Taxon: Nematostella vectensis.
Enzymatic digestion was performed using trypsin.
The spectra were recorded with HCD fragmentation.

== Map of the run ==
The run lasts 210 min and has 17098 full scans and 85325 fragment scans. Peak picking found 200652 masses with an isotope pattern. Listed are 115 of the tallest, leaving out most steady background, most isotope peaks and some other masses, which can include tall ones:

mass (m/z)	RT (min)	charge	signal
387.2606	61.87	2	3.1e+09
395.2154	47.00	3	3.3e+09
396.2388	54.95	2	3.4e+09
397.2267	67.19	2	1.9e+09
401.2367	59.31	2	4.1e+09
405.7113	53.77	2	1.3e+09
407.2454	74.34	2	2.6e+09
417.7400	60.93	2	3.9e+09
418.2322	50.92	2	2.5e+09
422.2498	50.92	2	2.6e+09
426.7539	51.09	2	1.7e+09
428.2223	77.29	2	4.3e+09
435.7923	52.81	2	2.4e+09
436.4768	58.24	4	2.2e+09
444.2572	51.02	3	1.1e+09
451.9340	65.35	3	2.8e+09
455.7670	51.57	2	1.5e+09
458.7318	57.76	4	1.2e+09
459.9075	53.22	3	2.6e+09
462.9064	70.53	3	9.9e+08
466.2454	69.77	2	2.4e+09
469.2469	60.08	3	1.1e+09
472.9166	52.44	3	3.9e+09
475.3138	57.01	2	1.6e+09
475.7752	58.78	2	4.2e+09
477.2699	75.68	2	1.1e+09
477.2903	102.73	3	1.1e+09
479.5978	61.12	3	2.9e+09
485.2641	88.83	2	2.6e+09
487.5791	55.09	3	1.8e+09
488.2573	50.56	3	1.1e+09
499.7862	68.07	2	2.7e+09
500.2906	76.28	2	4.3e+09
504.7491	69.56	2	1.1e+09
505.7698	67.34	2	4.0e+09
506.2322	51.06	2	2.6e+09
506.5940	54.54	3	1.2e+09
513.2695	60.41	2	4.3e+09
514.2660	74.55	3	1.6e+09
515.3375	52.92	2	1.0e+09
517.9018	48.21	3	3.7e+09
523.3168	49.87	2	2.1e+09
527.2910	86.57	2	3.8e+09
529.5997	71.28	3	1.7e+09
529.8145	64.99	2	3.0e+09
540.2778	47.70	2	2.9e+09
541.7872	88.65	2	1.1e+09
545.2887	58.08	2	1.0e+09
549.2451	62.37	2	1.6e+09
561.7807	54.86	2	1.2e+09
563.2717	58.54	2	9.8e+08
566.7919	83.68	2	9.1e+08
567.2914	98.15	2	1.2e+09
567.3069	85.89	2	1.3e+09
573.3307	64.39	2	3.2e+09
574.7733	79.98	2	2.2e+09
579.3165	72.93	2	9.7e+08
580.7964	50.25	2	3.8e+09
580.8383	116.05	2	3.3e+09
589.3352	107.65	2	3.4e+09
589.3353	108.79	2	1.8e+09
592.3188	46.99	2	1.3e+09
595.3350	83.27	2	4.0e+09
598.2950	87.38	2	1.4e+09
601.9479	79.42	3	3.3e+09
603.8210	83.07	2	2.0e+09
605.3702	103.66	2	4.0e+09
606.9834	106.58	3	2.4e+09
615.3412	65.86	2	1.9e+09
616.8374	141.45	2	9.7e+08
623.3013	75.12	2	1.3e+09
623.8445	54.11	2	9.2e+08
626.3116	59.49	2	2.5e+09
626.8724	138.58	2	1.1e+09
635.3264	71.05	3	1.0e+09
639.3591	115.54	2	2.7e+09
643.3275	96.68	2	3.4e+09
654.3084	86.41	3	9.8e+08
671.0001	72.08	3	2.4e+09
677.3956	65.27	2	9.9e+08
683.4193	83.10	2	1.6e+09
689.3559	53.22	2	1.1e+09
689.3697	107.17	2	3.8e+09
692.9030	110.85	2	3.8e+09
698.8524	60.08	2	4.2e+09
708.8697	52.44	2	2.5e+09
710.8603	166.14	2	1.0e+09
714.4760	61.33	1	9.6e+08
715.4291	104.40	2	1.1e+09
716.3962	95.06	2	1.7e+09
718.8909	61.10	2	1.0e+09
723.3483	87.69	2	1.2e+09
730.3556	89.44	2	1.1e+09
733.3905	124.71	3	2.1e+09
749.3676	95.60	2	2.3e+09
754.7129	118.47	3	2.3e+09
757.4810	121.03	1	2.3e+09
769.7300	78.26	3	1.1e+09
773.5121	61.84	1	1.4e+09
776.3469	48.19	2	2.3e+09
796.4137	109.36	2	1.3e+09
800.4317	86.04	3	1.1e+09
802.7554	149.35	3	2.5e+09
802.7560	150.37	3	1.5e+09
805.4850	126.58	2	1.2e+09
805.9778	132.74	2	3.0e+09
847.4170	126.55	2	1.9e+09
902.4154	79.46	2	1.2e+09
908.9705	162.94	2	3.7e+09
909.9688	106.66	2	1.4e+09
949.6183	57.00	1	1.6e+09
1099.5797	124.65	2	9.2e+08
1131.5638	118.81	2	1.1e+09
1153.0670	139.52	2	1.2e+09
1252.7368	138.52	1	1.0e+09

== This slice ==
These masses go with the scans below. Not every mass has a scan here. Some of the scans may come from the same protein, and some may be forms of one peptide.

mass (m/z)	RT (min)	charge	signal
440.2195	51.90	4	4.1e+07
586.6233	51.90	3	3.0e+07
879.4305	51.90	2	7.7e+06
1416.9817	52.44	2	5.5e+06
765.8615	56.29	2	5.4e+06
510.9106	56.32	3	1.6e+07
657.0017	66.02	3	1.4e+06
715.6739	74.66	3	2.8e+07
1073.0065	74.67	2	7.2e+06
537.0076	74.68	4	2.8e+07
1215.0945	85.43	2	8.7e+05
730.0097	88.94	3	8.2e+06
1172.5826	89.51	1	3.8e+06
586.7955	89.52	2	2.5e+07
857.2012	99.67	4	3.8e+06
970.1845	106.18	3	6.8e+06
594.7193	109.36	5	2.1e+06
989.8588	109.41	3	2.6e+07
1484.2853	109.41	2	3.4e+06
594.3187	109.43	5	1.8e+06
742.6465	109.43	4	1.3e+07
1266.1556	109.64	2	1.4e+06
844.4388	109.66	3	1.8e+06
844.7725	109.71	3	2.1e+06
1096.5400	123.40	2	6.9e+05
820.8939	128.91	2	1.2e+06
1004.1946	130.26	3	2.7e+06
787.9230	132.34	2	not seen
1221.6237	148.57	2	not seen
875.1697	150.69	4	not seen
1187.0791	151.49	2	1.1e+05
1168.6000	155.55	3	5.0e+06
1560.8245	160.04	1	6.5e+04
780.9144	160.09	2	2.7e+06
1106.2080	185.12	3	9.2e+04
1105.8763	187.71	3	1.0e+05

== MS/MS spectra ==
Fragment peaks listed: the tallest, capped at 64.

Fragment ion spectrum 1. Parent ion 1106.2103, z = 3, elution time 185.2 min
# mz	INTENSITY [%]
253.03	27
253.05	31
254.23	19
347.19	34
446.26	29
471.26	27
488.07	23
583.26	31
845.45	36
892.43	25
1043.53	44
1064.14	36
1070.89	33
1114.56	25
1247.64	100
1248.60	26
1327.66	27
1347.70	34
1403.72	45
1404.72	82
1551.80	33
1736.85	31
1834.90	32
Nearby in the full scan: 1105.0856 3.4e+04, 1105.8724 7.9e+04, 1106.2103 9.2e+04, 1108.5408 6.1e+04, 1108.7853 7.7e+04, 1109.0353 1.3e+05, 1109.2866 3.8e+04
Proposed peptide: TFMEALQAGADISMIGQFGVGFYSAYLVAEK picked at isotope +2
Conf.: about even
Next best: -
From: Histidine kinase/HSP90-like ATPase domain-containing protein (NEMVEDRAFT_v1g178640, A7RJ66), if the peptide is right
Annotated peaks:
347.19,y3
446.26,y4
1043.53,y9
1247.64,y11
1403.72,y13
892.43,b8
1248.60,b12
1404.72,y13 isotope

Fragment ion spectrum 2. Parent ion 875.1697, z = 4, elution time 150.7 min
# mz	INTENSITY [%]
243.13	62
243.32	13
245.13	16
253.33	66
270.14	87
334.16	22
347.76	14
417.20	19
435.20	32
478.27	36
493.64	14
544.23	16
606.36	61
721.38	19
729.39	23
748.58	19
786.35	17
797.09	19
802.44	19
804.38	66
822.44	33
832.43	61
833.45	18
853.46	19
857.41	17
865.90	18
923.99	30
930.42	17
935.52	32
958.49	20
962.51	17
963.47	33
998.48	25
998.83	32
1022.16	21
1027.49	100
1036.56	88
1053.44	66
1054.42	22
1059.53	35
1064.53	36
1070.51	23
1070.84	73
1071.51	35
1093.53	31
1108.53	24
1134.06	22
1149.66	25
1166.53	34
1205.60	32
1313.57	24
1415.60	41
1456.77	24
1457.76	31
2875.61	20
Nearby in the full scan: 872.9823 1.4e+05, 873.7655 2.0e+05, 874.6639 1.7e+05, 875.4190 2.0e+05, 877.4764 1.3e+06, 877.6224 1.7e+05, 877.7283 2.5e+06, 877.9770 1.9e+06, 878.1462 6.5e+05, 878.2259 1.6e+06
Proposed peptide: SSIESGNMMFHYILENSVC(cam)FLTLTDKPFSK picked at isotope +2
Conf.: about even
Next best: SSIESGNMMFHYILEN(deam)SVC(cam)FLTLTDKPFSK picked at isotope +1 (less likely); SSIESGN(deam)MMFHYILENSVC(cam)FLTLTDKPFSK picked at isotope +1 (less likely)
A deamidated peptide is hard to tell from a heavier isotope of the unmodified one.
From: Vesicle-trafficking protein SEC22b (NEMVEDRAFT_v1g165401, A7S1V0)
Annotated peaks for the leading candidate:
478.27,y4
606.36,y5
721.38,y6
822.44,y7
935.52,y8
1036.56,y9
1149.66,y10
1456.77,y12
417.20,b4
270.14,b3-18

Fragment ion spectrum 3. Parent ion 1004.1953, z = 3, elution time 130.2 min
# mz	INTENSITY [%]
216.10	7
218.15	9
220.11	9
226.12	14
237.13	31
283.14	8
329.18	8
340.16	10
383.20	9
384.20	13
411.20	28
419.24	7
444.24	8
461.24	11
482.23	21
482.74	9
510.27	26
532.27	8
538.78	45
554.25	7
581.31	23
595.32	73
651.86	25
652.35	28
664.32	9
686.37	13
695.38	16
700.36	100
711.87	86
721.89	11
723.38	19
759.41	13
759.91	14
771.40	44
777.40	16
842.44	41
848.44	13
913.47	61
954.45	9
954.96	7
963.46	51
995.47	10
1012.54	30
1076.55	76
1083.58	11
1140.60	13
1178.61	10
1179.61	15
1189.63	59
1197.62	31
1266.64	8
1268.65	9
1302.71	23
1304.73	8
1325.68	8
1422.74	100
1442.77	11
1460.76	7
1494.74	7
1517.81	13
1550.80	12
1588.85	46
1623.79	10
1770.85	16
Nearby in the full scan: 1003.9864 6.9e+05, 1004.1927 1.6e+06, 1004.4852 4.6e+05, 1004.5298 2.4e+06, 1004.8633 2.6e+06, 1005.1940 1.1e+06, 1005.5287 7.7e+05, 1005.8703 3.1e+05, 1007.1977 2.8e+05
Proposed peptide: (carb)-ALQGHNIADLILSAGAPGAGGAVAAAPAAGGEAK
Conf.: about even
Next best: -
From: Large ribosomal subunit protein P1 (NEMVEDRAFT_v1g186829, A7S837), if the peptide is right
Annotated peaks:
218.15,y2
461.24,y5
532.27,y6
700.36,y8
771.40,y9
842.44,y10
913.47,y11
1012.54,y12
1083.58,y13
1140.60,y14
1197.62,y15
1268.65,y16
1325.68,y17
1422.74,y18
711.87,y18^2
1550.80,y20
664.32,b6
777.40,b7
848.44,b8
963.46,b9
1076.55,b10
538.78,b10^2
1189.63,b11
595.32,b11^2
1302.71,b12
651.86,b12^2
695.38,b13^2
1517.81,b15
759.41,b15^2
1588.85,b16
329.18,y3-18
1179.61,y15-18
686.37,b13-18^2
1442.77,b14-18
721.89,b14-18^2
216.10,int. SAG
226.12,int. GAP
283.14,int. GAPG
340.16,int. PGAGG
411.20,int. PGAGGA
759.91,b15^2 isotope

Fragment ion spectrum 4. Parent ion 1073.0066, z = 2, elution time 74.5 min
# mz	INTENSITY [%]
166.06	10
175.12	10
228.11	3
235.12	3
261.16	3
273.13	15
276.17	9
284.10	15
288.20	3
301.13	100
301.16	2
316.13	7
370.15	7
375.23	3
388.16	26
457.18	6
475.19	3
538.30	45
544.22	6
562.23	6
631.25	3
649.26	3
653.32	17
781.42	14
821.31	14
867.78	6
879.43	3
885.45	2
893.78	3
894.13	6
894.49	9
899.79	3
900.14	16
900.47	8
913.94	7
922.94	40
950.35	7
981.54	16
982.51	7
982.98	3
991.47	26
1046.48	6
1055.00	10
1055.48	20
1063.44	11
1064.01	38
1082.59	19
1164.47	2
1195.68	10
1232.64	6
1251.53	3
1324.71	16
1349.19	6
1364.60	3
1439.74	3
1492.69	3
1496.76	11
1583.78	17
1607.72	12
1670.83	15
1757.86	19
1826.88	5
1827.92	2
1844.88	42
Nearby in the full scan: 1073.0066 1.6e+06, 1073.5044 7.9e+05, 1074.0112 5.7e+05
Proposed peptide: YHSSSSGDELTSLKDYVTR
Conf.: almost certain
Next best: -
From: Histidine kinase/HSP90-like ATPase domain-containing protein (NEMVEDRAFT_v1g178640, A7RJ66)
Annotated peaks:
175.12,y1
276.17,y2
375.23,y3
538.30,y4
653.32,y5
781.42,y6
981.54,y8
1082.59,y9
1195.68,y10
1324.71,y11
1439.74,y12
1496.76,y13
1583.78,y14
1670.83,y15
1757.86,y16
879.43,y16^2
1844.88,y17
922.94,y17^2
991.47,y18^2
301.13,b2
388.16,b3
475.19,b4
562.23,b5
649.26,b6
821.31,b8
950.35,b9
1063.44,b10
1164.47,b11
1364.60,b13
1492.69,b14
1607.72,b15
1826.88,y17-18
913.94,y17-18^2
982.98,y18-17^2
370.15,b3-18
457.18,b4-18
544.22,b5-18
631.25,b6-18
273.13,a2
1064.01,prec-18^2

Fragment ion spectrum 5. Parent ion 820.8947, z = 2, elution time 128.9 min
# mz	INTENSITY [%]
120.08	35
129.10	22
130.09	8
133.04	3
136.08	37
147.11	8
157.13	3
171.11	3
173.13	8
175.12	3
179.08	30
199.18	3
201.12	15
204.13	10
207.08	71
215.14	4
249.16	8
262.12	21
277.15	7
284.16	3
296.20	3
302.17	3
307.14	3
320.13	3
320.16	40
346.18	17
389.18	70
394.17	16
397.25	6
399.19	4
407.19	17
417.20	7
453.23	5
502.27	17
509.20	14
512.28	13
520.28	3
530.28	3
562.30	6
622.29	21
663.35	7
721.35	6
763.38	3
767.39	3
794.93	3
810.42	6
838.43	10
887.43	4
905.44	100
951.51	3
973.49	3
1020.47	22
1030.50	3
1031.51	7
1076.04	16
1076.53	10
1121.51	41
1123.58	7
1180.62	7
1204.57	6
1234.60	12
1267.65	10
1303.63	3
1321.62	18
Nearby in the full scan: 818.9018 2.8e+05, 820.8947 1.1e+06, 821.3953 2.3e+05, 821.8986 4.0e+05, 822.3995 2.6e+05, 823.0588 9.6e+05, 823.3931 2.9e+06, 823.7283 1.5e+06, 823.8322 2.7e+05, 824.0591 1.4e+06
Proposed peptide: (carb)-YLSLTDPSVLDSC(cam)K
Conf.: highly likely
Next best: -
From: Histidine kinase/HSP90-like ATPase domain-containing protein (NEMVEDRAFT_v1g178640, A7RJ66)
Annotated peaks:
147.11,y1
307.14,y2
394.17,y3
509.20,y4
622.29,y5
721.35,y6
905.44,y8
453.23,y8^2
1020.47,y9
1121.51,y10
1234.60,y11
1321.62,y12
207.08,b1
320.16,b2
407.19,b3
520.28,b4
129.10,y1-18
130.09,y1-17
887.43,y8-18
1303.63,y12-18
389.18,b3-18
502.27,b4-18
179.08,a1
173.13,int. LS-28
201.12,int. LS
215.14,int. LT
284.16,int. PSV
302.17,int. SLT
397.25,int. PSVL
399.19,int. DPSV
417.20,int. SLTD
133.04,immonium C(cam)
136.08,immonium Y

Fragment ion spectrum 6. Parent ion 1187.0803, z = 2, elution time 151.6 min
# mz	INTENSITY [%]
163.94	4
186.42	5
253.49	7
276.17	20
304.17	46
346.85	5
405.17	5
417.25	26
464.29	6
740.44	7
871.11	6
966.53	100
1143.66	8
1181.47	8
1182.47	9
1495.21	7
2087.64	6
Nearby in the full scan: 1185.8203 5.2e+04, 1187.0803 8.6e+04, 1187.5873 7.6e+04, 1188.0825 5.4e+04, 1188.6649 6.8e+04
Proposed peptide: (cam)-VFIMDNC(cam)EDLIPEYLGFIK
Conf.: about even
Next best: -
From: Histidine kinase/HSP90-like ATPase domain-containing protein (NEMVEDRAFT_v1g178640, A7RJ66), if the peptide is right
Annotated peaks:
464.29,y4
740.44,y6
966.53,y8
304.17,b2
417.25,b3
1181.47,b9
276.17,a2
1182.47,b9 isotope

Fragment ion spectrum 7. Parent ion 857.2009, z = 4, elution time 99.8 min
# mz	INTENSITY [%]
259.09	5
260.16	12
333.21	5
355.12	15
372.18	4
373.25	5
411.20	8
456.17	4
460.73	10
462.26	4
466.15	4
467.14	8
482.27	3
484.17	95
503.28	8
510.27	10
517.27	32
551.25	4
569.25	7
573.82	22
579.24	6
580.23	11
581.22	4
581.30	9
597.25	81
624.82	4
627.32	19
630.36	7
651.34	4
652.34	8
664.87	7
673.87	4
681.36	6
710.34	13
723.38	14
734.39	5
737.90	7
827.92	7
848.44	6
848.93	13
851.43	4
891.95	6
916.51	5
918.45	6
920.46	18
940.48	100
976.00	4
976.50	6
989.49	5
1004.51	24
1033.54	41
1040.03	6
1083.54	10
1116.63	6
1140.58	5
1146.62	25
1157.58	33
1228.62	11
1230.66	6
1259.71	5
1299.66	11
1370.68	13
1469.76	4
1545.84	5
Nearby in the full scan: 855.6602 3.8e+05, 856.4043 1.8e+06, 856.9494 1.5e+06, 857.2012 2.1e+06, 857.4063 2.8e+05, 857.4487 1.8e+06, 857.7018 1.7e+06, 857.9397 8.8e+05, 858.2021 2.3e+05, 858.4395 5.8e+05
Proposed peptide: ALQGHNIADLILSAGAPGAGGAVAAAPAAGGEAKAEEK picked at isotope +1
Conf.: highly likely
Next best: -
From: Large ribosomal subunit protein P1 (NEMVEDRAFT_v1g186829, A7S837)
Annotated peaks:
918.45,y9
989.49,y10
1157.58,y12
1228.62,y13
1299.66,y14
1370.68,y15
1469.76,y16
827.92,y19^2
891.95,y21^2
940.48,y22^2
627.32,y22^3
976.00,y23^2
1004.51,y24^2
1040.03,y25^2
1083.54,y26^2
734.39,b7
920.46,b9
460.73,b9^2
1033.54,b10
517.27,b10^2
1146.62,b11
573.82,b11^2
1259.71,b12
630.36,b12^2
673.87,b13^2
737.90,b15^2
1545.84,b16
664.87,b13-18^2
259.09,int. EE
411.20,int. PGAGGA
976.50,y23^2 isotope

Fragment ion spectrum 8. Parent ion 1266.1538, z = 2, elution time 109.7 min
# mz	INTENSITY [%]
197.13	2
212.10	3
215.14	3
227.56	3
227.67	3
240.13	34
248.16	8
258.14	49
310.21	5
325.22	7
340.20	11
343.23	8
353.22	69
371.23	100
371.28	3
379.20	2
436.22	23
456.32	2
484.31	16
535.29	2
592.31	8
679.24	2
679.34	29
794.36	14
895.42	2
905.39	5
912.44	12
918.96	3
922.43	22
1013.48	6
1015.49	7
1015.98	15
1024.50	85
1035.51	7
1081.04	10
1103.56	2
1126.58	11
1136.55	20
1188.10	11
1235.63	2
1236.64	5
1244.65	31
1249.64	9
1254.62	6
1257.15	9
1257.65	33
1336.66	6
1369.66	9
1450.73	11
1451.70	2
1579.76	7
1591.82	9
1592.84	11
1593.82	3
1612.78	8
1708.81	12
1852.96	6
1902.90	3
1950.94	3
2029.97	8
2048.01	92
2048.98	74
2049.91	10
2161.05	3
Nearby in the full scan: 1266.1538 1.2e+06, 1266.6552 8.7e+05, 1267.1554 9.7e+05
Proposed peptide: (carb)-ITLIPNKEENSLTIQDSGVGMTK
Conf.: highly likely
Next best: -
From: Histidine kinase/HSP90-like ATPase domain-containing protein (NEMVEDRAFT_v1g178640, A7RJ66)
Annotated peaks:
248.16,y2
379.20,y3
436.22,y4
535.29,y5
592.31,y6
679.34,y7
794.36,y8
922.43,y9
1035.51,y10
1136.55,y11
1249.64,y12
1336.66,y13
1450.73,y14
1579.76,y15
1708.81,y16
918.96,y17^2
1950.94,y18
2048.01,y19
1024.50,y19^2
2161.05,y20
1081.04,y20^2
1188.10,y22^2
258.14,b2
371.23,b3
484.31,b4
1852.96,b16
905.39,y9-17
2029.97,y19-18
1015.49,y19-18^2
1015.98,y19-17^2
240.13,b2-18
353.22,b3-18
1592.84,b14-17
343.23,a3
456.32,a4
1257.15,prec-18^2
1257.65,prec-17^2
197.13,int. TL-18
212.10,int. PN
215.14,int. TL
340.20,int. PNK

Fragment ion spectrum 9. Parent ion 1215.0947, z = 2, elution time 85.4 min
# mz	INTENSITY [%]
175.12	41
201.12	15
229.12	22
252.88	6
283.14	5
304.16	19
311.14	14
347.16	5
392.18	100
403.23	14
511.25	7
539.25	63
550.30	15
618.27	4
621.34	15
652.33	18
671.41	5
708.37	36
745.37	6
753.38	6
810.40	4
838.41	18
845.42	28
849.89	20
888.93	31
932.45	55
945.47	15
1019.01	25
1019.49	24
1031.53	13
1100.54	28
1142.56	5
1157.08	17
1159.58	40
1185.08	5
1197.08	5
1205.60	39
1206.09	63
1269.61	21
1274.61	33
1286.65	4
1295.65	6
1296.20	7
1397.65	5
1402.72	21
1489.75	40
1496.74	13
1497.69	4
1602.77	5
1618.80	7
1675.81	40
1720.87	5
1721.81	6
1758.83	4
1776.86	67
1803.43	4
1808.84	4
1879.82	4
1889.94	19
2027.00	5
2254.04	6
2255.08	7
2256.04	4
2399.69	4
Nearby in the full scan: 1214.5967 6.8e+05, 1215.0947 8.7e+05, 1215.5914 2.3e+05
Proposed peptide: DIYFITGESKDQVSHSAFVER picked at isotope +1
Conf.: almost certain
Next best: -
From: Histidine kinase/HSP90-like ATPase domain-containing protein (NEMVEDRAFT_v1g178640, A7RJ66)
Annotated peaks:
175.12,y1
304.16,y2
403.23,y3
550.30,y4
621.34,y5
708.37,y6
845.42,y7
932.45,y8
1031.53,y9
1159.58,y10
1274.61,y11
1402.72,y12
1489.75,y13
745.37,y13^2
1618.80,y14
1675.81,y15
838.41,y15^2
1776.86,y16
888.93,y16^2
1889.94,y17
945.47,y17^2
1019.01,y18^2
1100.54,y19^2
1157.08,y20^2
229.12,b2
392.18,b3
539.25,b4
652.33,b5
753.38,b6
810.40,b7
1269.61,b11
1397.65,b12
1496.74,b13
2254.04,b20
1142.56,y10-17
1758.83,y16-18
201.12,a2
511.25,a4
1205.60,prec-18^2
1206.09,prec-17^2
283.14,int. YF-28
311.14,int. YF

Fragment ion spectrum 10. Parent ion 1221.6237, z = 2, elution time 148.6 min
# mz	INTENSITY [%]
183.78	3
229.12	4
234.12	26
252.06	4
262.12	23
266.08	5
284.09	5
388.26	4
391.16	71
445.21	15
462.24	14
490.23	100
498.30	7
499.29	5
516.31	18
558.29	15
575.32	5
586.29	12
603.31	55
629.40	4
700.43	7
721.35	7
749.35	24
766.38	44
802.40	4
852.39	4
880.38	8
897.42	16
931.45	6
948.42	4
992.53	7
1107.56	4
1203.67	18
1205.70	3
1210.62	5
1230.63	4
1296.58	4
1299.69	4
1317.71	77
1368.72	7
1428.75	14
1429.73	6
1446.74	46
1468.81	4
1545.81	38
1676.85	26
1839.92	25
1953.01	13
Proposed peptide: (cam)-GFEVLYMVEPIDEYAIQQLK
Conf.: more likely than not
Next best: -
From: Histidine kinase/HSP90-like ATPase domain-containing protein (NEMVEDRAFT_v1g178640, A7RJ66), if the peptide is right
Annotated peaks:
388.26,y3
516.31,y4
629.40,y5
700.43,y6
992.53,y8
1107.56,y9
1317.71,y11
1446.74,y12
1545.81,y13
1676.85,y14
1839.92,y15
1953.01,y16
262.12,b2
391.16,b3
490.23,b4
603.31,b5
766.38,b6
897.42,b7
498.30,y4-18
499.29,y4-17
1299.69,y11-18
1428.75,y12-18
1429.73,y12-17
234.12,a2
462.24,a4
575.32,a5
229.12,int. EV

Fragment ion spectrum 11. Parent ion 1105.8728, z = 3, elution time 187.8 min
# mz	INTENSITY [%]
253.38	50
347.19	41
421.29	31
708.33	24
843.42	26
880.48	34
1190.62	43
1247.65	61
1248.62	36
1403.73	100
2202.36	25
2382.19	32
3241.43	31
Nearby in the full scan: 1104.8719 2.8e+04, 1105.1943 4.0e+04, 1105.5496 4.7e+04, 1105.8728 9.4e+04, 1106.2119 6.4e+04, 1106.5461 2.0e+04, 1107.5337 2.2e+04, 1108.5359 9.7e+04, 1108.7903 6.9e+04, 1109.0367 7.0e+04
Proposed peptide: TFMEALQAGADISMIGQFGVGFYSAYLVAEK picked at isotope +1
Conf.: about even
Next best: -
From: Histidine kinase/HSP90-like ATPase domain-containing protein (NEMVEDRAFT_v1g178640, A7RJ66), if the peptide is right
Annotated peaks:
347.19,y3
880.48,y8
1190.62,y10
1403.73,y13

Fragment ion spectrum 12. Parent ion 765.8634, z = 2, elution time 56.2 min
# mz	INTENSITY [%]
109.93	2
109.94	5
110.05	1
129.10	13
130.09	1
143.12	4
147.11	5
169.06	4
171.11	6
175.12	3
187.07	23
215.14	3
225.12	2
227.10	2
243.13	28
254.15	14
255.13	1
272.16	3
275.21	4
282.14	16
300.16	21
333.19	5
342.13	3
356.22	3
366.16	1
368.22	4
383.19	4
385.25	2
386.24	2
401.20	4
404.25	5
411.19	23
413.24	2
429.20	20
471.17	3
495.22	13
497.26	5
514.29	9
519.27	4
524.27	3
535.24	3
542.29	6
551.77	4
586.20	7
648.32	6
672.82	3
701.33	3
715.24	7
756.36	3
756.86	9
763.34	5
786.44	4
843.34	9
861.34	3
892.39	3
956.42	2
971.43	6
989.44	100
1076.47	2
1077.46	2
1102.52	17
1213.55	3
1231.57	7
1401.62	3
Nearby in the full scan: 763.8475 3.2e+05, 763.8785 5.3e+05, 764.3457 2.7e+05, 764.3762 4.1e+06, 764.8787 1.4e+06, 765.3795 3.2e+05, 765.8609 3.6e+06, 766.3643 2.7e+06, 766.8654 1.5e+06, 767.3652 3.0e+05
Proposed peptide: EGLELPEDEDEKK
Conf.: almost certain
Next best: -
From: Histidine kinase/HSP90-like ATPase domain-containing protein (NEMVEDRAFT_v1g178640, A7RJ66)
Annotated peaks:
147.11,y1
275.21,y2
404.25,y3
519.27,y4
648.32,y5
763.34,y6
892.39,y7
989.44,y8
495.22,y8^2
1102.52,y9
551.77,y9^2
1231.57,y10
187.07,b2
300.16,b3
429.20,b4
542.29,b5
129.10,y1-18
130.09,y1-17
386.24,y3-18
971.43,y8-18
1213.55,y10-18
169.06,b2-18
282.14,b3-18
411.19,b4-18
524.27,b5-18
272.16,a3
401.20,a4
514.29,a5
756.86,prec-18^2
143.12,int. GL-28
171.11,int. GL
215.14,int. LE-28
225.12,int. LE-18
227.10,int. PE
243.13,int. LE
342.13,int. PED
356.22,int. LEL
413.24,int. GLEL
471.17,int. PEDE
586.20,int. PEDED
715.24,int. PEDEDE

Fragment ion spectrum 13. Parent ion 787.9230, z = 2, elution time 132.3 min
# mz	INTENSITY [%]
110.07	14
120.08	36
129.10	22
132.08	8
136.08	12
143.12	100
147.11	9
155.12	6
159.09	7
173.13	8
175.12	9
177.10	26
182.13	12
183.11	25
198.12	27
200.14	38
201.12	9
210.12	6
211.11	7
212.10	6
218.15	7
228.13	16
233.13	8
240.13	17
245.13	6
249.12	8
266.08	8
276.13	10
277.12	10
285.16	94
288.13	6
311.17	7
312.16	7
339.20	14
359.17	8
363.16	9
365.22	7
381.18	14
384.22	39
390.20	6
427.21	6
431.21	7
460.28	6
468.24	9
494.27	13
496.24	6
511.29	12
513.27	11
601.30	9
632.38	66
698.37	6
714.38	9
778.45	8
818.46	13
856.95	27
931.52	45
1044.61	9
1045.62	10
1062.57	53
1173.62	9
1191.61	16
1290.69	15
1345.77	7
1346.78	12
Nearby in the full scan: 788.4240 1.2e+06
Proposed peptide: (cam)-INVEPFWPGLFAK
Conf.: more likely than not
Next best: -
From: Large ribosomal subunit protein P1 (NEMVEDRAFT_v1g186829, A7S837), if the peptide is right
Annotated peaks:
147.11,y1
218.15,y2
365.22,y3
632.38,y6
818.46,y7
1062.57,y9
1191.61,y10
1290.69,y11
285.16,b2
384.22,b3
513.27,b4
129.10,y1-18
200.14,y2-18
201.12,y2-17
1173.62,y10-18
496.24,b4-17
143.12,a1
245.13,int. PF
431.21,int. PFW
698.37,int. PFWPGL
120.08,immonium F
159.09,immonium W

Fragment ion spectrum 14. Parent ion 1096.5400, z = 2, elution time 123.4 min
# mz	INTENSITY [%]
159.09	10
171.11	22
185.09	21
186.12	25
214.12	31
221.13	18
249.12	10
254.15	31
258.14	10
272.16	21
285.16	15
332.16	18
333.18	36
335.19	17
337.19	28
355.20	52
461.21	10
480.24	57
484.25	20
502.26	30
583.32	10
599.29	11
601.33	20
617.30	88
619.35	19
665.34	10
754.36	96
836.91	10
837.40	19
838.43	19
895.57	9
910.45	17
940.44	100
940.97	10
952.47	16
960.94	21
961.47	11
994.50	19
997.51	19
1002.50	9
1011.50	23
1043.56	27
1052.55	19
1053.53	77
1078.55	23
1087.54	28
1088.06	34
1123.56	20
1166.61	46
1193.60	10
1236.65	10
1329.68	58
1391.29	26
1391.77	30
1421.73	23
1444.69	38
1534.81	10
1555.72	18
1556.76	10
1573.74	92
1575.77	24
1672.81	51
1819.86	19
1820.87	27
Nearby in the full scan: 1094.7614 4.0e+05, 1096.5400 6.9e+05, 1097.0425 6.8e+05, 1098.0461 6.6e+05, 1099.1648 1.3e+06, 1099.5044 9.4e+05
Proposed peptide: GLTTFVEDYLLWHHFGEK
Conf.: almost certain
Next best: -
From: Protein NDRG3 (NEMVEDRAFT_v1g208197, A7S803)
Annotated peaks:
333.18,y3
480.24,y4
617.30,y5
754.36,y6
940.44,y7
1053.53,y8
1166.61,y9
1329.68,y10
665.34,y10^2
1444.69,y11
1573.74,y12
1672.81,y13
836.91,y13^2
910.45,y14^2
1011.50,y16^2
171.11,b2
272.16,b3
619.35,b6
1575.77,b13
258.14,y2-18
599.29,y5-18
1555.72,y12-18
254.15,b3-18
355.20,b4-18
502.26,b5-18
601.33,b6-18
1087.54,prec-18^2
221.13,int. TF-28
249.12,int. TF
159.09,immonium W
837.40,y13^2 isotope

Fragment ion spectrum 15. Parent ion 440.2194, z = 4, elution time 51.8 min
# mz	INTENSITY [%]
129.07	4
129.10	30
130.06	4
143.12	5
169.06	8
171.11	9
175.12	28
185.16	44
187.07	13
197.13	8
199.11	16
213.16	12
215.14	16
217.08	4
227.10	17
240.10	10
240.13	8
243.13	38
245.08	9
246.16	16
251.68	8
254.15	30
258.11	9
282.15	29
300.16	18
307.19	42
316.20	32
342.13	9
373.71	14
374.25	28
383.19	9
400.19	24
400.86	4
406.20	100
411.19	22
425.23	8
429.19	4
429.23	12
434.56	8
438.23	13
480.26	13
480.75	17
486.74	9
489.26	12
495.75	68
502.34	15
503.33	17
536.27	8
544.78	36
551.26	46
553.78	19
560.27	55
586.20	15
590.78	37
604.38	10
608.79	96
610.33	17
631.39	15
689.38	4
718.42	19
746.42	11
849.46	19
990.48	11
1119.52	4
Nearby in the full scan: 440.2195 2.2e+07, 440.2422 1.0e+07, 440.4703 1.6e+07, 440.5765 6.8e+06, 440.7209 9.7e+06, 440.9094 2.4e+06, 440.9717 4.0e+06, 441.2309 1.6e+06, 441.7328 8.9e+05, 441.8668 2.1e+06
Against scan 12, the neutral mass is about 227.14 Da heavier. Recurring here: scan 12's b2 and b3. Moved by the same mass: that scan's y1 to 374.25 (y3 here), y2 to 502.34 (y4 here), y3 to 631.39 (y5 here), y4 to 746.42 (y6 here), y6 to 990.48 (y8 here).
Proposed peptide: EGLELPEDEDEKKAR
Conf.: almost certain
Next best: -
From: Histidine kinase/HSP90-like ATPase domain-containing protein (NEMVEDRAFT_v1g178640, A7RJ66)
Annotated peaks:
175.12,y1
246.16,y2
374.25,y3
502.34,y4
251.68,y4^2
631.39,y5
316.20,y5^2
746.42,y6
373.71,y6^2
438.23,y7^2
990.48,y8
495.75,y8^2
1119.52,y9
560.27,y9^2
608.79,y10^2
406.20,y10^3
187.07,b2
300.16,b3
307.19,y5-18^2
429.23,y7-18^2
486.74,y8-18^2
551.26,y9-18^2
169.06,b2-18
282.15,b3-18
411.19,b4-18
143.12,int. GL-28
171.11,int. GL
199.11,int. PE-28
215.14,int. LE-28
217.08,int. ED-28
227.10,int. PE
243.13,int. LE
245.08,int. ED
342.13,int. PED
586.20,int. PEDED

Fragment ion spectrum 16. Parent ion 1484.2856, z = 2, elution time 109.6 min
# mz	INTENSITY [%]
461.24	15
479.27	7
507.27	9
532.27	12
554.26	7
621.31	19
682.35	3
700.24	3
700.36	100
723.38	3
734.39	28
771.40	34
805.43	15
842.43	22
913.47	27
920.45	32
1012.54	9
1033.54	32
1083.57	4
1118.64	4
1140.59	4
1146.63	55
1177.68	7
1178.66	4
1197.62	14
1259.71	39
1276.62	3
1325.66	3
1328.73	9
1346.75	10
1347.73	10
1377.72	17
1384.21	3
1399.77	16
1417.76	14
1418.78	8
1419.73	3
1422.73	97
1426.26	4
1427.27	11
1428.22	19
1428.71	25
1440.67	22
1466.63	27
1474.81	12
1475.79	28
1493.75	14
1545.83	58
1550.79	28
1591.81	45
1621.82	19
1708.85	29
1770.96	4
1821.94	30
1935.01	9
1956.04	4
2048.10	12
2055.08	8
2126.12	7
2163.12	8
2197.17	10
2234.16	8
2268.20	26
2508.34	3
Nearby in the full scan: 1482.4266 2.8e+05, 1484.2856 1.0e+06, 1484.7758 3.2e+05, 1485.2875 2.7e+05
Proposed peptide: ALQGHNIADLILSAGAPGAGGAVAAAPAAGGEAK
Conf.: almost certain
Next best: -
From: Large ribosomal subunit protein P1 (NEMVEDRAFT_v1g186829, A7S837)
Annotated peaks:
461.24,y5
532.27,y6
700.36,y8
771.40,y9
842.43,y10
913.47,y11
1012.54,y12
1083.57,y13
1140.59,y14
1197.62,y15
1325.66,y17
1422.73,y18
1493.75,y19
1550.79,y20
1621.82,y21
1708.85,y22
1821.94,y23
1935.01,y24
2048.10,y25
2163.12,y26
2234.16,y27
507.27,b5
621.31,b6
734.39,b7
805.43,b8
920.45,b9
1033.54,b10
1146.63,b11
1259.71,b12
1346.75,b13
1417.76,b14
1474.81,b15
1545.83,b16
1770.96,b19
1956.04,b22
2055.08,b23
2126.12,b24
2197.17,b25
2268.20,b26
682.35,y8-18
1328.73,b13-18
1399.77,b14-18
479.27,a5
1475.79,prec-17^2

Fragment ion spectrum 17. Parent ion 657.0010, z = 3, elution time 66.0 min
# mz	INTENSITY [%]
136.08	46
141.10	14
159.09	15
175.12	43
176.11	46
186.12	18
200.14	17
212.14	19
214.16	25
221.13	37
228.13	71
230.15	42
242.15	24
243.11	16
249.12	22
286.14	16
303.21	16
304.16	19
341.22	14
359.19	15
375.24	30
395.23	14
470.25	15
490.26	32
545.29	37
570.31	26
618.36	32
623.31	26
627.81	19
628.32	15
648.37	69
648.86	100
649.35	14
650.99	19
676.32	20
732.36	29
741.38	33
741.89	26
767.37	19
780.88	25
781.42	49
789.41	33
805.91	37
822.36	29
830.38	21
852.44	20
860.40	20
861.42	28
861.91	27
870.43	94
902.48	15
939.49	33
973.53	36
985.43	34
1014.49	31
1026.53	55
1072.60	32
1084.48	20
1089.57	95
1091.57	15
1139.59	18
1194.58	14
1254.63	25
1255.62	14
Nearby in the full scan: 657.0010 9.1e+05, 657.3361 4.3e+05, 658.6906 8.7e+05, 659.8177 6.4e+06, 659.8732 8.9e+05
Proposed peptide: TKEENLDLSSAYKDSLR
Conf.: almost certain
Next best: -
From: Protein NDRG3 (NEMVEDRAFT_v1g208197, A7S803)
Annotated peaks:
175.12,y1
375.24,y3
490.26,y4
618.36,y5
781.42,y6
852.44,y7
939.49,y8
470.25,y8^2
1026.53,y9
1139.59,y10
570.31,y10^2
1254.63,y11
627.81,y11^2
741.38,y13^2
805.91,y14^2
870.43,y15^2
623.31,y16^3
230.15,b2
359.19,b3
830.38,b7
676.32,b12^2
861.42,y15-18^2
861.91,y15-17^2
212.14,b2-18
650.99,prec-18^3
200.14,int. NL-28
228.13,int. NL
136.08,immonium Y

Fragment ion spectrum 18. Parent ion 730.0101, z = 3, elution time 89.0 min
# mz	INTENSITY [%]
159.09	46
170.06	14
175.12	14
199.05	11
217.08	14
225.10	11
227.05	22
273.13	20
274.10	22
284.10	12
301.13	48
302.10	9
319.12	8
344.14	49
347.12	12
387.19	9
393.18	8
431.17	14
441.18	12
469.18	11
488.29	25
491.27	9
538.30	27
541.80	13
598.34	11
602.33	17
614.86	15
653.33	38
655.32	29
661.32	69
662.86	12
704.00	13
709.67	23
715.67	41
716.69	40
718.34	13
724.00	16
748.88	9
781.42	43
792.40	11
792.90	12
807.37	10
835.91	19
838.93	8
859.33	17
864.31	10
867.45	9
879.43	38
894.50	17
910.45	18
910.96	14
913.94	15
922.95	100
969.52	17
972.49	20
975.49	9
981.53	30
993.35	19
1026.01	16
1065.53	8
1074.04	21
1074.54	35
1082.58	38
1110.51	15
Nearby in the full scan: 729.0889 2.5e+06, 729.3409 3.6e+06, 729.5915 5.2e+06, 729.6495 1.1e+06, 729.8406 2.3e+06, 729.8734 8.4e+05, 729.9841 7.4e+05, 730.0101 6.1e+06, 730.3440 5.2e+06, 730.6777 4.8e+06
Against scan 4, the neutral mass is about 43.01 Da heavier. Shared peaks include scan 4's y1, y4, y5, y6, y8, y9, y16^2 and y17^2. Shifted by that mass: scan 4's b2 to 344.14, b3 to 431.17, b8 to 864.31, b9 to 993.35.
Proposed peptide: (carb)-YHSSSSGDELTSLKDYVTR
Conf.: more likely than not
Next best: -
From: Histidine kinase/HSP90-like ATPase domain-containing protein (NEMVEDRAFT_v1g178640, A7RJ66), if the peptide is right
Annotated peaks:
175.12,y1
538.30,y4
653.33,y5
781.42,y6
894.50,y7
981.53,y8
491.27,y8^2
1082.58,y9
541.80,y9^2
598.34,y10^2
662.86,y11^2
748.88,y13^2
792.40,y14^2
835.91,y15^2
879.43,y16^2
922.95,y17^2
661.32,y18^3
344.14,b2
431.17,b3
864.31,b8
993.35,b9
913.94,y17-18^2
724.00,prec-18^3
225.10,int. HS
302.10,int. GDE
319.12,int. SSSG
792.90,y14^2 isotope

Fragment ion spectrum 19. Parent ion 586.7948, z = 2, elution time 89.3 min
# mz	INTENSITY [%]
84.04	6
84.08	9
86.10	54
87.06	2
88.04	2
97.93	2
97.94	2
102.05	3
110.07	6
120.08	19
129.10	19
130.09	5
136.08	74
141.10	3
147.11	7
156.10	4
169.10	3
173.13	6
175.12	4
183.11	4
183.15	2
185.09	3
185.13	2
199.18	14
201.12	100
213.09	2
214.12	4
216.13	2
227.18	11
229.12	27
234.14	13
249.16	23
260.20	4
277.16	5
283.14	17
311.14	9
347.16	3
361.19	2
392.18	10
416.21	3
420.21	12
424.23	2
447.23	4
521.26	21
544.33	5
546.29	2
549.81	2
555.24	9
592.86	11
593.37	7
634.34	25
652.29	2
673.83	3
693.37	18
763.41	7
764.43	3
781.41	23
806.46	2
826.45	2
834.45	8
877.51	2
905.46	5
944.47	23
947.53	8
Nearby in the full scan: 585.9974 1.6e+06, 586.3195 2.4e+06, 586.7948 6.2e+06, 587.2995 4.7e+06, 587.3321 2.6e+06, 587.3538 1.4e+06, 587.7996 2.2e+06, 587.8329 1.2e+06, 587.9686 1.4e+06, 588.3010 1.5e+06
Proposed peptide: DIYFITGESK
Conf.: almost certain
Next best: -
From: Histidine kinase/HSP90-like ATPase domain-containing protein (NEMVEDRAFT_v1g178640, A7RJ66)
Annotated peaks:
147.11,y1
234.14,y2
420.21,y4
521.26,y5
634.34,y6
781.41,y7
944.47,y8
229.12,b2
392.18,b3
129.10,y1-18
130.09,y1-17
216.13,y2-18
88.04,a1
201.12,a2
249.16,int. IY-28
277.16,int. IY
283.14,int. YF-28
311.14,int. YF
424.23,int. IYF
84.04,immonium E-18
84.08,immonium K-17
86.10,immonium L/I
102.05,immonium E
120.08,immonium F
136.08,immonium Y

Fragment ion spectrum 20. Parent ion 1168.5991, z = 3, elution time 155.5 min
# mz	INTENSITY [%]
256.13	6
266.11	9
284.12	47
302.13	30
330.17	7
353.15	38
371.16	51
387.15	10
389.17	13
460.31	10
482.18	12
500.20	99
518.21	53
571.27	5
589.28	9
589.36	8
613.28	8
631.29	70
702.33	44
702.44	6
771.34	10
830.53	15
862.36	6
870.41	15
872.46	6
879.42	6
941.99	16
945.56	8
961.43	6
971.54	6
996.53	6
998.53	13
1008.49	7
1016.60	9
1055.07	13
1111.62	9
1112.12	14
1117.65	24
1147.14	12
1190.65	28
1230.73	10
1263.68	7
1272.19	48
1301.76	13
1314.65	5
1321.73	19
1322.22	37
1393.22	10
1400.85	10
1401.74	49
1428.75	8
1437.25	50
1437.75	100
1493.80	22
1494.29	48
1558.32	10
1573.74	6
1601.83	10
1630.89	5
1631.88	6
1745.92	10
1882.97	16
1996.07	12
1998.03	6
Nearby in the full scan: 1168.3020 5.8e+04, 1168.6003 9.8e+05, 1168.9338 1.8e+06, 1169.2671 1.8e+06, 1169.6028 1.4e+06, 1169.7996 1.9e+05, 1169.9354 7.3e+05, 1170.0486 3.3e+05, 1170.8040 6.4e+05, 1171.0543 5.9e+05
Proposed peptide: (ac)-ASTSELAC(cam)VYSALILHDDDVAITADKIETLVK
Conf.: almost certain
Next best: -
From: Large ribosomal subunit protein P1 (NEMVEDRAFT_v1g186829, A7S837)
Annotated peaks:
460.31,y4
589.36,y5
702.44,y6
830.53,y7
945.56,y8
1016.60,y9
1117.65,y10
1230.73,y11
1301.76,y12
1630.89,y15
1745.92,y16
1882.97,y17
941.99,y17^2
1996.07,y18
998.53,y18^2
1055.07,y19^2
1111.62,y20^2
1147.14,y21^2
1190.65,y22^2
1272.19,y23^2
1321.73,y24^2
1401.74,y25^2
1437.25,y26^2
1493.80,y27^2
1558.32,y28^2
1601.83,y29^2
302.13,b3
389.17,b4
518.21,b5
631.29,b6
702.33,b7
862.36,b8
961.43,b9
1263.68,y23-17^2
1393.22,y25-17^2
1428.75,y26-17^2
284.12,b3-18
371.16,b4-18
500.20,b5-18
613.28,b6-18
330.17,int. SEL
1112.12,y20^2 isotope
1322.22,y24^2 isotope
1437.75,y26^2 isotope
1494.29,y27^2 isotope

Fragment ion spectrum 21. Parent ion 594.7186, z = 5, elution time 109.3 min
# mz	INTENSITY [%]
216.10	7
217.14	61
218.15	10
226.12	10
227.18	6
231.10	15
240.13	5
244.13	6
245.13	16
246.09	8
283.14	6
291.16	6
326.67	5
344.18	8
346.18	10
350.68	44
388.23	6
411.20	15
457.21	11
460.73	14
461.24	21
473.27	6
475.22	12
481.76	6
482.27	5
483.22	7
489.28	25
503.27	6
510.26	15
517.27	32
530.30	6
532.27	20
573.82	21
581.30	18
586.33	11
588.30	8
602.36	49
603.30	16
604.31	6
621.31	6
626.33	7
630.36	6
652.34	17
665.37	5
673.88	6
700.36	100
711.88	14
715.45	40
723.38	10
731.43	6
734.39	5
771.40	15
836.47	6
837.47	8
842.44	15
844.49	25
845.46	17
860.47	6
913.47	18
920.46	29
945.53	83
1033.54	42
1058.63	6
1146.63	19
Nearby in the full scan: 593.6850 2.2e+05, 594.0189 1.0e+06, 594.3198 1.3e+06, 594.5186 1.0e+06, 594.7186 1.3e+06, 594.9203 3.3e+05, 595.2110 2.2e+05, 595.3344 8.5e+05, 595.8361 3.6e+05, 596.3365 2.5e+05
Proposed peptide: ALQGHNIADLILSAGAPGAGGAVAAAPAAGGEAK picked at isotope +2
Conf.: highly likely
Next best: -
From: Large ribosomal subunit protein P1 (NEMVEDRAFT_v1g186829, A7S837)
Annotated peaks:
218.15,y2
461.24,y5
532.27,y6
700.36,y8
350.68,y8^2
771.40,y9
842.44,y10
913.47,y11
711.88,y18^2
621.31,b6
734.39,b7
920.46,b9
460.73,b9^2
1033.54,b10
517.27,b10^2
1146.63,b11
573.82,b11^2
630.36,b12^2
673.88,b13^2
245.13,b5-18^2
216.10,int. SAG
226.12,int. GAP
227.18,int. LI
240.13,int. AAP
283.14,int. GAPG
411.20,int. PGAGGA
483.22,int. PAAGGE

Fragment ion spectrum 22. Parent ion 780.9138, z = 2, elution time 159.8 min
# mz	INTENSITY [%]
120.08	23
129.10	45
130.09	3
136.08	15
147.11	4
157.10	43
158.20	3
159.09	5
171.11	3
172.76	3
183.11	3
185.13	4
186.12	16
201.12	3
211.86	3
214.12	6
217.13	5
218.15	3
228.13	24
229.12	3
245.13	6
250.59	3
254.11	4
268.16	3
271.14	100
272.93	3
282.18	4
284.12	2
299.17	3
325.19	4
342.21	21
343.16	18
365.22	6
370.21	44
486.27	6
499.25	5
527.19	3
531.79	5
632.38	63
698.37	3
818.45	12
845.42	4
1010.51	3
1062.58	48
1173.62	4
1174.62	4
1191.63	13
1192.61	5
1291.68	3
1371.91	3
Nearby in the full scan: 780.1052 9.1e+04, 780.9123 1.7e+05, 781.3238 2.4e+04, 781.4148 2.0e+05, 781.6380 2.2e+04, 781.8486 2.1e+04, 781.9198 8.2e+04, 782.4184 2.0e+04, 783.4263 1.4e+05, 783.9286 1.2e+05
Proposed peptide: (carb)-INVEPFWPGLFAK
Conf.: highly likely
Next best: -
From: Large ribosomal subunit protein P1 (NEMVEDRAFT_v1g186829, A7S837)
Annotated peaks:
147.11,y1
218.15,y2
365.22,y3
632.38,y6
818.45,y7
1062.58,y9
531.79,y9^2
157.10,b1
271.14,b2
370.21,b3
499.25,b4
130.09,y1-17
201.12,y2-17
254.11,b2-17
129.10,a1
342.21,a3
171.11,int. GL
186.12,int. NV-28
214.12,int. NV
217.13,int. PF-28
229.12,int. VE
245.13,int. PF
268.16,int. PGL
343.16,int. NVE
486.27,int. PGLFA
120.08,immonium F
159.09,immonium W

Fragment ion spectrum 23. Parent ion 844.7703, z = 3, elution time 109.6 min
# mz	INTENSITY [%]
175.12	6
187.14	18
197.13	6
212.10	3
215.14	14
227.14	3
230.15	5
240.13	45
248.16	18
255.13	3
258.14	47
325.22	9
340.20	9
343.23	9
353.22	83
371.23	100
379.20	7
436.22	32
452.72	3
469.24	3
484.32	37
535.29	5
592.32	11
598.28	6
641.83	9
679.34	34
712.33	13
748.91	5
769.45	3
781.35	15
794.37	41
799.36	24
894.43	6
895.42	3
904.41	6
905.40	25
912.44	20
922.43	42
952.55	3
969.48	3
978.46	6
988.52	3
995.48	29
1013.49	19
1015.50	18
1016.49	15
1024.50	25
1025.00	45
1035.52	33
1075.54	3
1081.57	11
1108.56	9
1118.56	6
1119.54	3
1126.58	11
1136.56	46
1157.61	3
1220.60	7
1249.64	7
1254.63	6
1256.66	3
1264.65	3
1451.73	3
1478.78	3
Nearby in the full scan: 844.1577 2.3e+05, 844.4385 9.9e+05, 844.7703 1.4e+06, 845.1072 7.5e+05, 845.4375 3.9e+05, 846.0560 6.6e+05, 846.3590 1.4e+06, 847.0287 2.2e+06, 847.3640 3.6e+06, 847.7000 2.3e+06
Proposed peptide: ITLIPNKE(co2)ENSLTIQDSGVGMTK
Conf.: less likely
Next best: ITLIPNKEE(co2)NSLTIQDSGVGMTK (less likely)
The fragments leave the site open.
From: Histidine kinase/HSP90-like ATPase domain-containing protein (NEMVEDRAFT_v1g178640, A7RJ66), if the peptide is right
Annotated peaks for the leading candidate:
248.16,y2
379.20,y3
436.22,y4
535.29,y5
592.32,y6
679.34,y7
794.37,y8
922.43,y9
1035.52,y10
1136.56,y11
1249.64,y12
215.14,b2
230.15,y2-18
904.41,y9-18
905.40,y9-17
452.72,y9-18^2
1119.54,y11-17
197.13,b2-18
187.14,a2
340.20,int. PNK

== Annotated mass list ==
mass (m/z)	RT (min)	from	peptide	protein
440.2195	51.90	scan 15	EGLELPEDEDEKKAR	Histidine kinase/HSP90-like ATPase domain-containing protein (A7RJ66)
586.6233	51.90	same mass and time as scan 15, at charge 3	EGLELPEDEDEKKAR	Histidine kinase/HSP90-like ATPase domain-containing protein (A7RJ66)
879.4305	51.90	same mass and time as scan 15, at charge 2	EGLELPEDEDEKKAR	Histidine kinase/HSP90-like ATPase domain-containing protein (A7RJ66)
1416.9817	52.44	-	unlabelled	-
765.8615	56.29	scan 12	EGLELPEDEDEKK	Histidine kinase/HSP90-like ATPase domain-containing protein (A7RJ66)
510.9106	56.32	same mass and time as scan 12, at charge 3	EGLELPEDEDEKK	Histidine kinase/HSP90-like ATPase domain-containing protein (A7RJ66)
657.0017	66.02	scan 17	TKEENLDLSSAYKDSLR	Protein NDRG3 (A7S803)
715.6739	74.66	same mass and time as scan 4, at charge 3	YHSSSSGDELTSLKDYVTR	Histidine kinase/HSP90-like ATPase domain-containing protein (A7RJ66)
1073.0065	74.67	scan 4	YHSSSSGDELTSLKDYVTR	Histidine kinase/HSP90-like ATPase domain-containing protein (A7RJ66)
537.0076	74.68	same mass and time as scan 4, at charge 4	YHSSSSGDELTSLKDYVTR	Histidine kinase/HSP90-like ATPase domain-containing protein (A7RJ66)
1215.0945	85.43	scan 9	DIYFITGESKDQVSHSAFVER picked at isotope +1	Histidine kinase/HSP90-like ATPase domain-containing protein (A7RJ66)
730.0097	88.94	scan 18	(carb)-YHSSSSGDELTSLKDYVTR (uncertain)	Histidine kinase/HSP90-like ATPase domain-containing protein (A7RJ66), if the peptide is right
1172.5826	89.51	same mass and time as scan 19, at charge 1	DIYFITGESK	Histidine kinase/HSP90-like ATPase domain-containing protein (A7RJ66)
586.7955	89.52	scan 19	DIYFITGESK	Histidine kinase/HSP90-like ATPase domain-containing protein (A7RJ66)
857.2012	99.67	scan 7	ALQGHNIADLILSAGAPGAGGAVAAAPAAGGEAKAEEK picked at isotope +1	Large ribosomal subunit protein P1 (A7S837)
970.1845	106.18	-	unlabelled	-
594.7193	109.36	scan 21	ALQGHNIADLILSAGAPGAGGAVAAAPAAGGEAK picked at isotope +2	Large ribosomal subunit protein P1 (A7S837)
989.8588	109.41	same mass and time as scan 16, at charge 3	ALQGHNIADLILSAGAPGAGGAVAAAPAAGGEAK	Large ribosomal subunit protein P1 (A7S837)
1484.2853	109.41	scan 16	ALQGHNIADLILSAGAPGAGGAVAAAPAAGGEAK	Large ribosomal subunit protein P1 (A7S837)
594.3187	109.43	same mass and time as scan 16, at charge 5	ALQGHNIADLILSAGAPGAGGAVAAAPAAGGEAK	Large ribosomal subunit protein P1 (A7S837)
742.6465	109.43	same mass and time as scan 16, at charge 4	ALQGHNIADLILSAGAPGAGGAVAAAPAAGGEAK	Large ribosomal subunit protein P1 (A7S837)
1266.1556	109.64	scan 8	(carb)-ITLIPNKEENSLTIQDSGVGMTK	Histidine kinase/HSP90-like ATPase domain-containing protein (A7RJ66)
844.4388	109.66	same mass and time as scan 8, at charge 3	(carb)-ITLIPNKEENSLTIQDSGVGMTK	Histidine kinase/HSP90-like ATPase domain-containing protein (A7RJ66)
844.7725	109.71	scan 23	ITLIPNKE(co2)ENSLTIQDSGVGMTK (only a guess)	Histidine kinase/HSP90-like ATPase domain-containing protein (A7RJ66), if the peptide is right
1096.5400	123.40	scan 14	GLTTFVEDYLLWHHFGEK	Protein NDRG3 (A7S803)
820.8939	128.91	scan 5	(carb)-YLSLTDPSVLDSC(cam)K	Histidine kinase/HSP90-like ATPase domain-containing protein (A7RJ66)
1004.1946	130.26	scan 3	(carb)-ALQGHNIADLILSAGAPGAGGAVAAAPAAGGEAK (only a guess)	Large ribosomal subunit protein P1 (A7S837), if the peptide is right
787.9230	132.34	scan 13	(cam)-INVEPFWPGLFAK (uncertain)	Large ribosomal subunit protein P1 (A7S837), if the peptide is right
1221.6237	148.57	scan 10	(cam)-GFEVLYMVEPIDEYAIQQLK (uncertain)	Histidine kinase/HSP90-like ATPase domain-containing protein (A7RJ66), if the peptide is right
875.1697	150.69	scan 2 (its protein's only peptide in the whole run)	SSIESGNMMFHYILENSVC(cam)FLTLTDKPFSK picked at isotope +2 (uncertain)	Vesicle-trafficking protein SEC22b (A7S1V0) (rests on one peptide)
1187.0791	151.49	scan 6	(cam)-VFIMDNC(cam)EDLIPEYLGFIK (only a guess)	Histidine kinase/HSP90-like ATPase domain-containing protein (A7RJ66), if the peptide is right
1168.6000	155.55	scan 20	(ac)-ASTSELAC(cam)VYSALILHDDDVAITADKIETLVK	Large ribosomal subunit protein P1 (A7S837)
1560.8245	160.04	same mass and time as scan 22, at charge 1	(carb)-INVEPFWPGLFAK	Large ribosomal subunit protein P1 (A7S837)
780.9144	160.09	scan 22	(carb)-INVEPFWPGLFAK	Large ribosomal subunit protein P1 (A7S837)
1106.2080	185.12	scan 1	TFMEALQAGADISMIGQFGVGFYSAYLVAEK picked at isotope +2 (uncertain)	Histidine kinase/HSP90-like ATPase domain-containing protein (A7RJ66), if the peptide is right
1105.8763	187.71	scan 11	TFMEALQAGADISMIGQFGVGFYSAYLVAEK picked at isotope +1 (uncertain)	Histidine kinase/HSP90-like ATPase domain-containing protein (A7RJ66), if the peptide is right

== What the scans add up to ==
- Scans 4, 5, 8, 9, 12, 15 and 19: 7 peptides of Histidine kinase/HSP90-like ATPase domain-containing protein (NEMVEDRAFT_v1g178640, A7RJ66). These scans cover residues 60-73, 77-99, 459-477, 484-504 and 541-555 of its 727 residues. Scans 1, 6, 10, 11, 18 and 23 may belong here too.
- Scans 7, 16, 20, 21 and 22: 4 peptides of Large ribosomal subunit protein P1 (NEMVEDRAFT_v1g186829, A7S837). These scans cover residues 2-33 and 37-87 of its 110 residues. Scans 3 and 13 may belong here too.
- Scans 14 and 17: 2 peptides of Protein NDRG3 (NEMVEDRAFT_v1g208197, A7S803). These scans cover residues 141-175 of its 327 residues.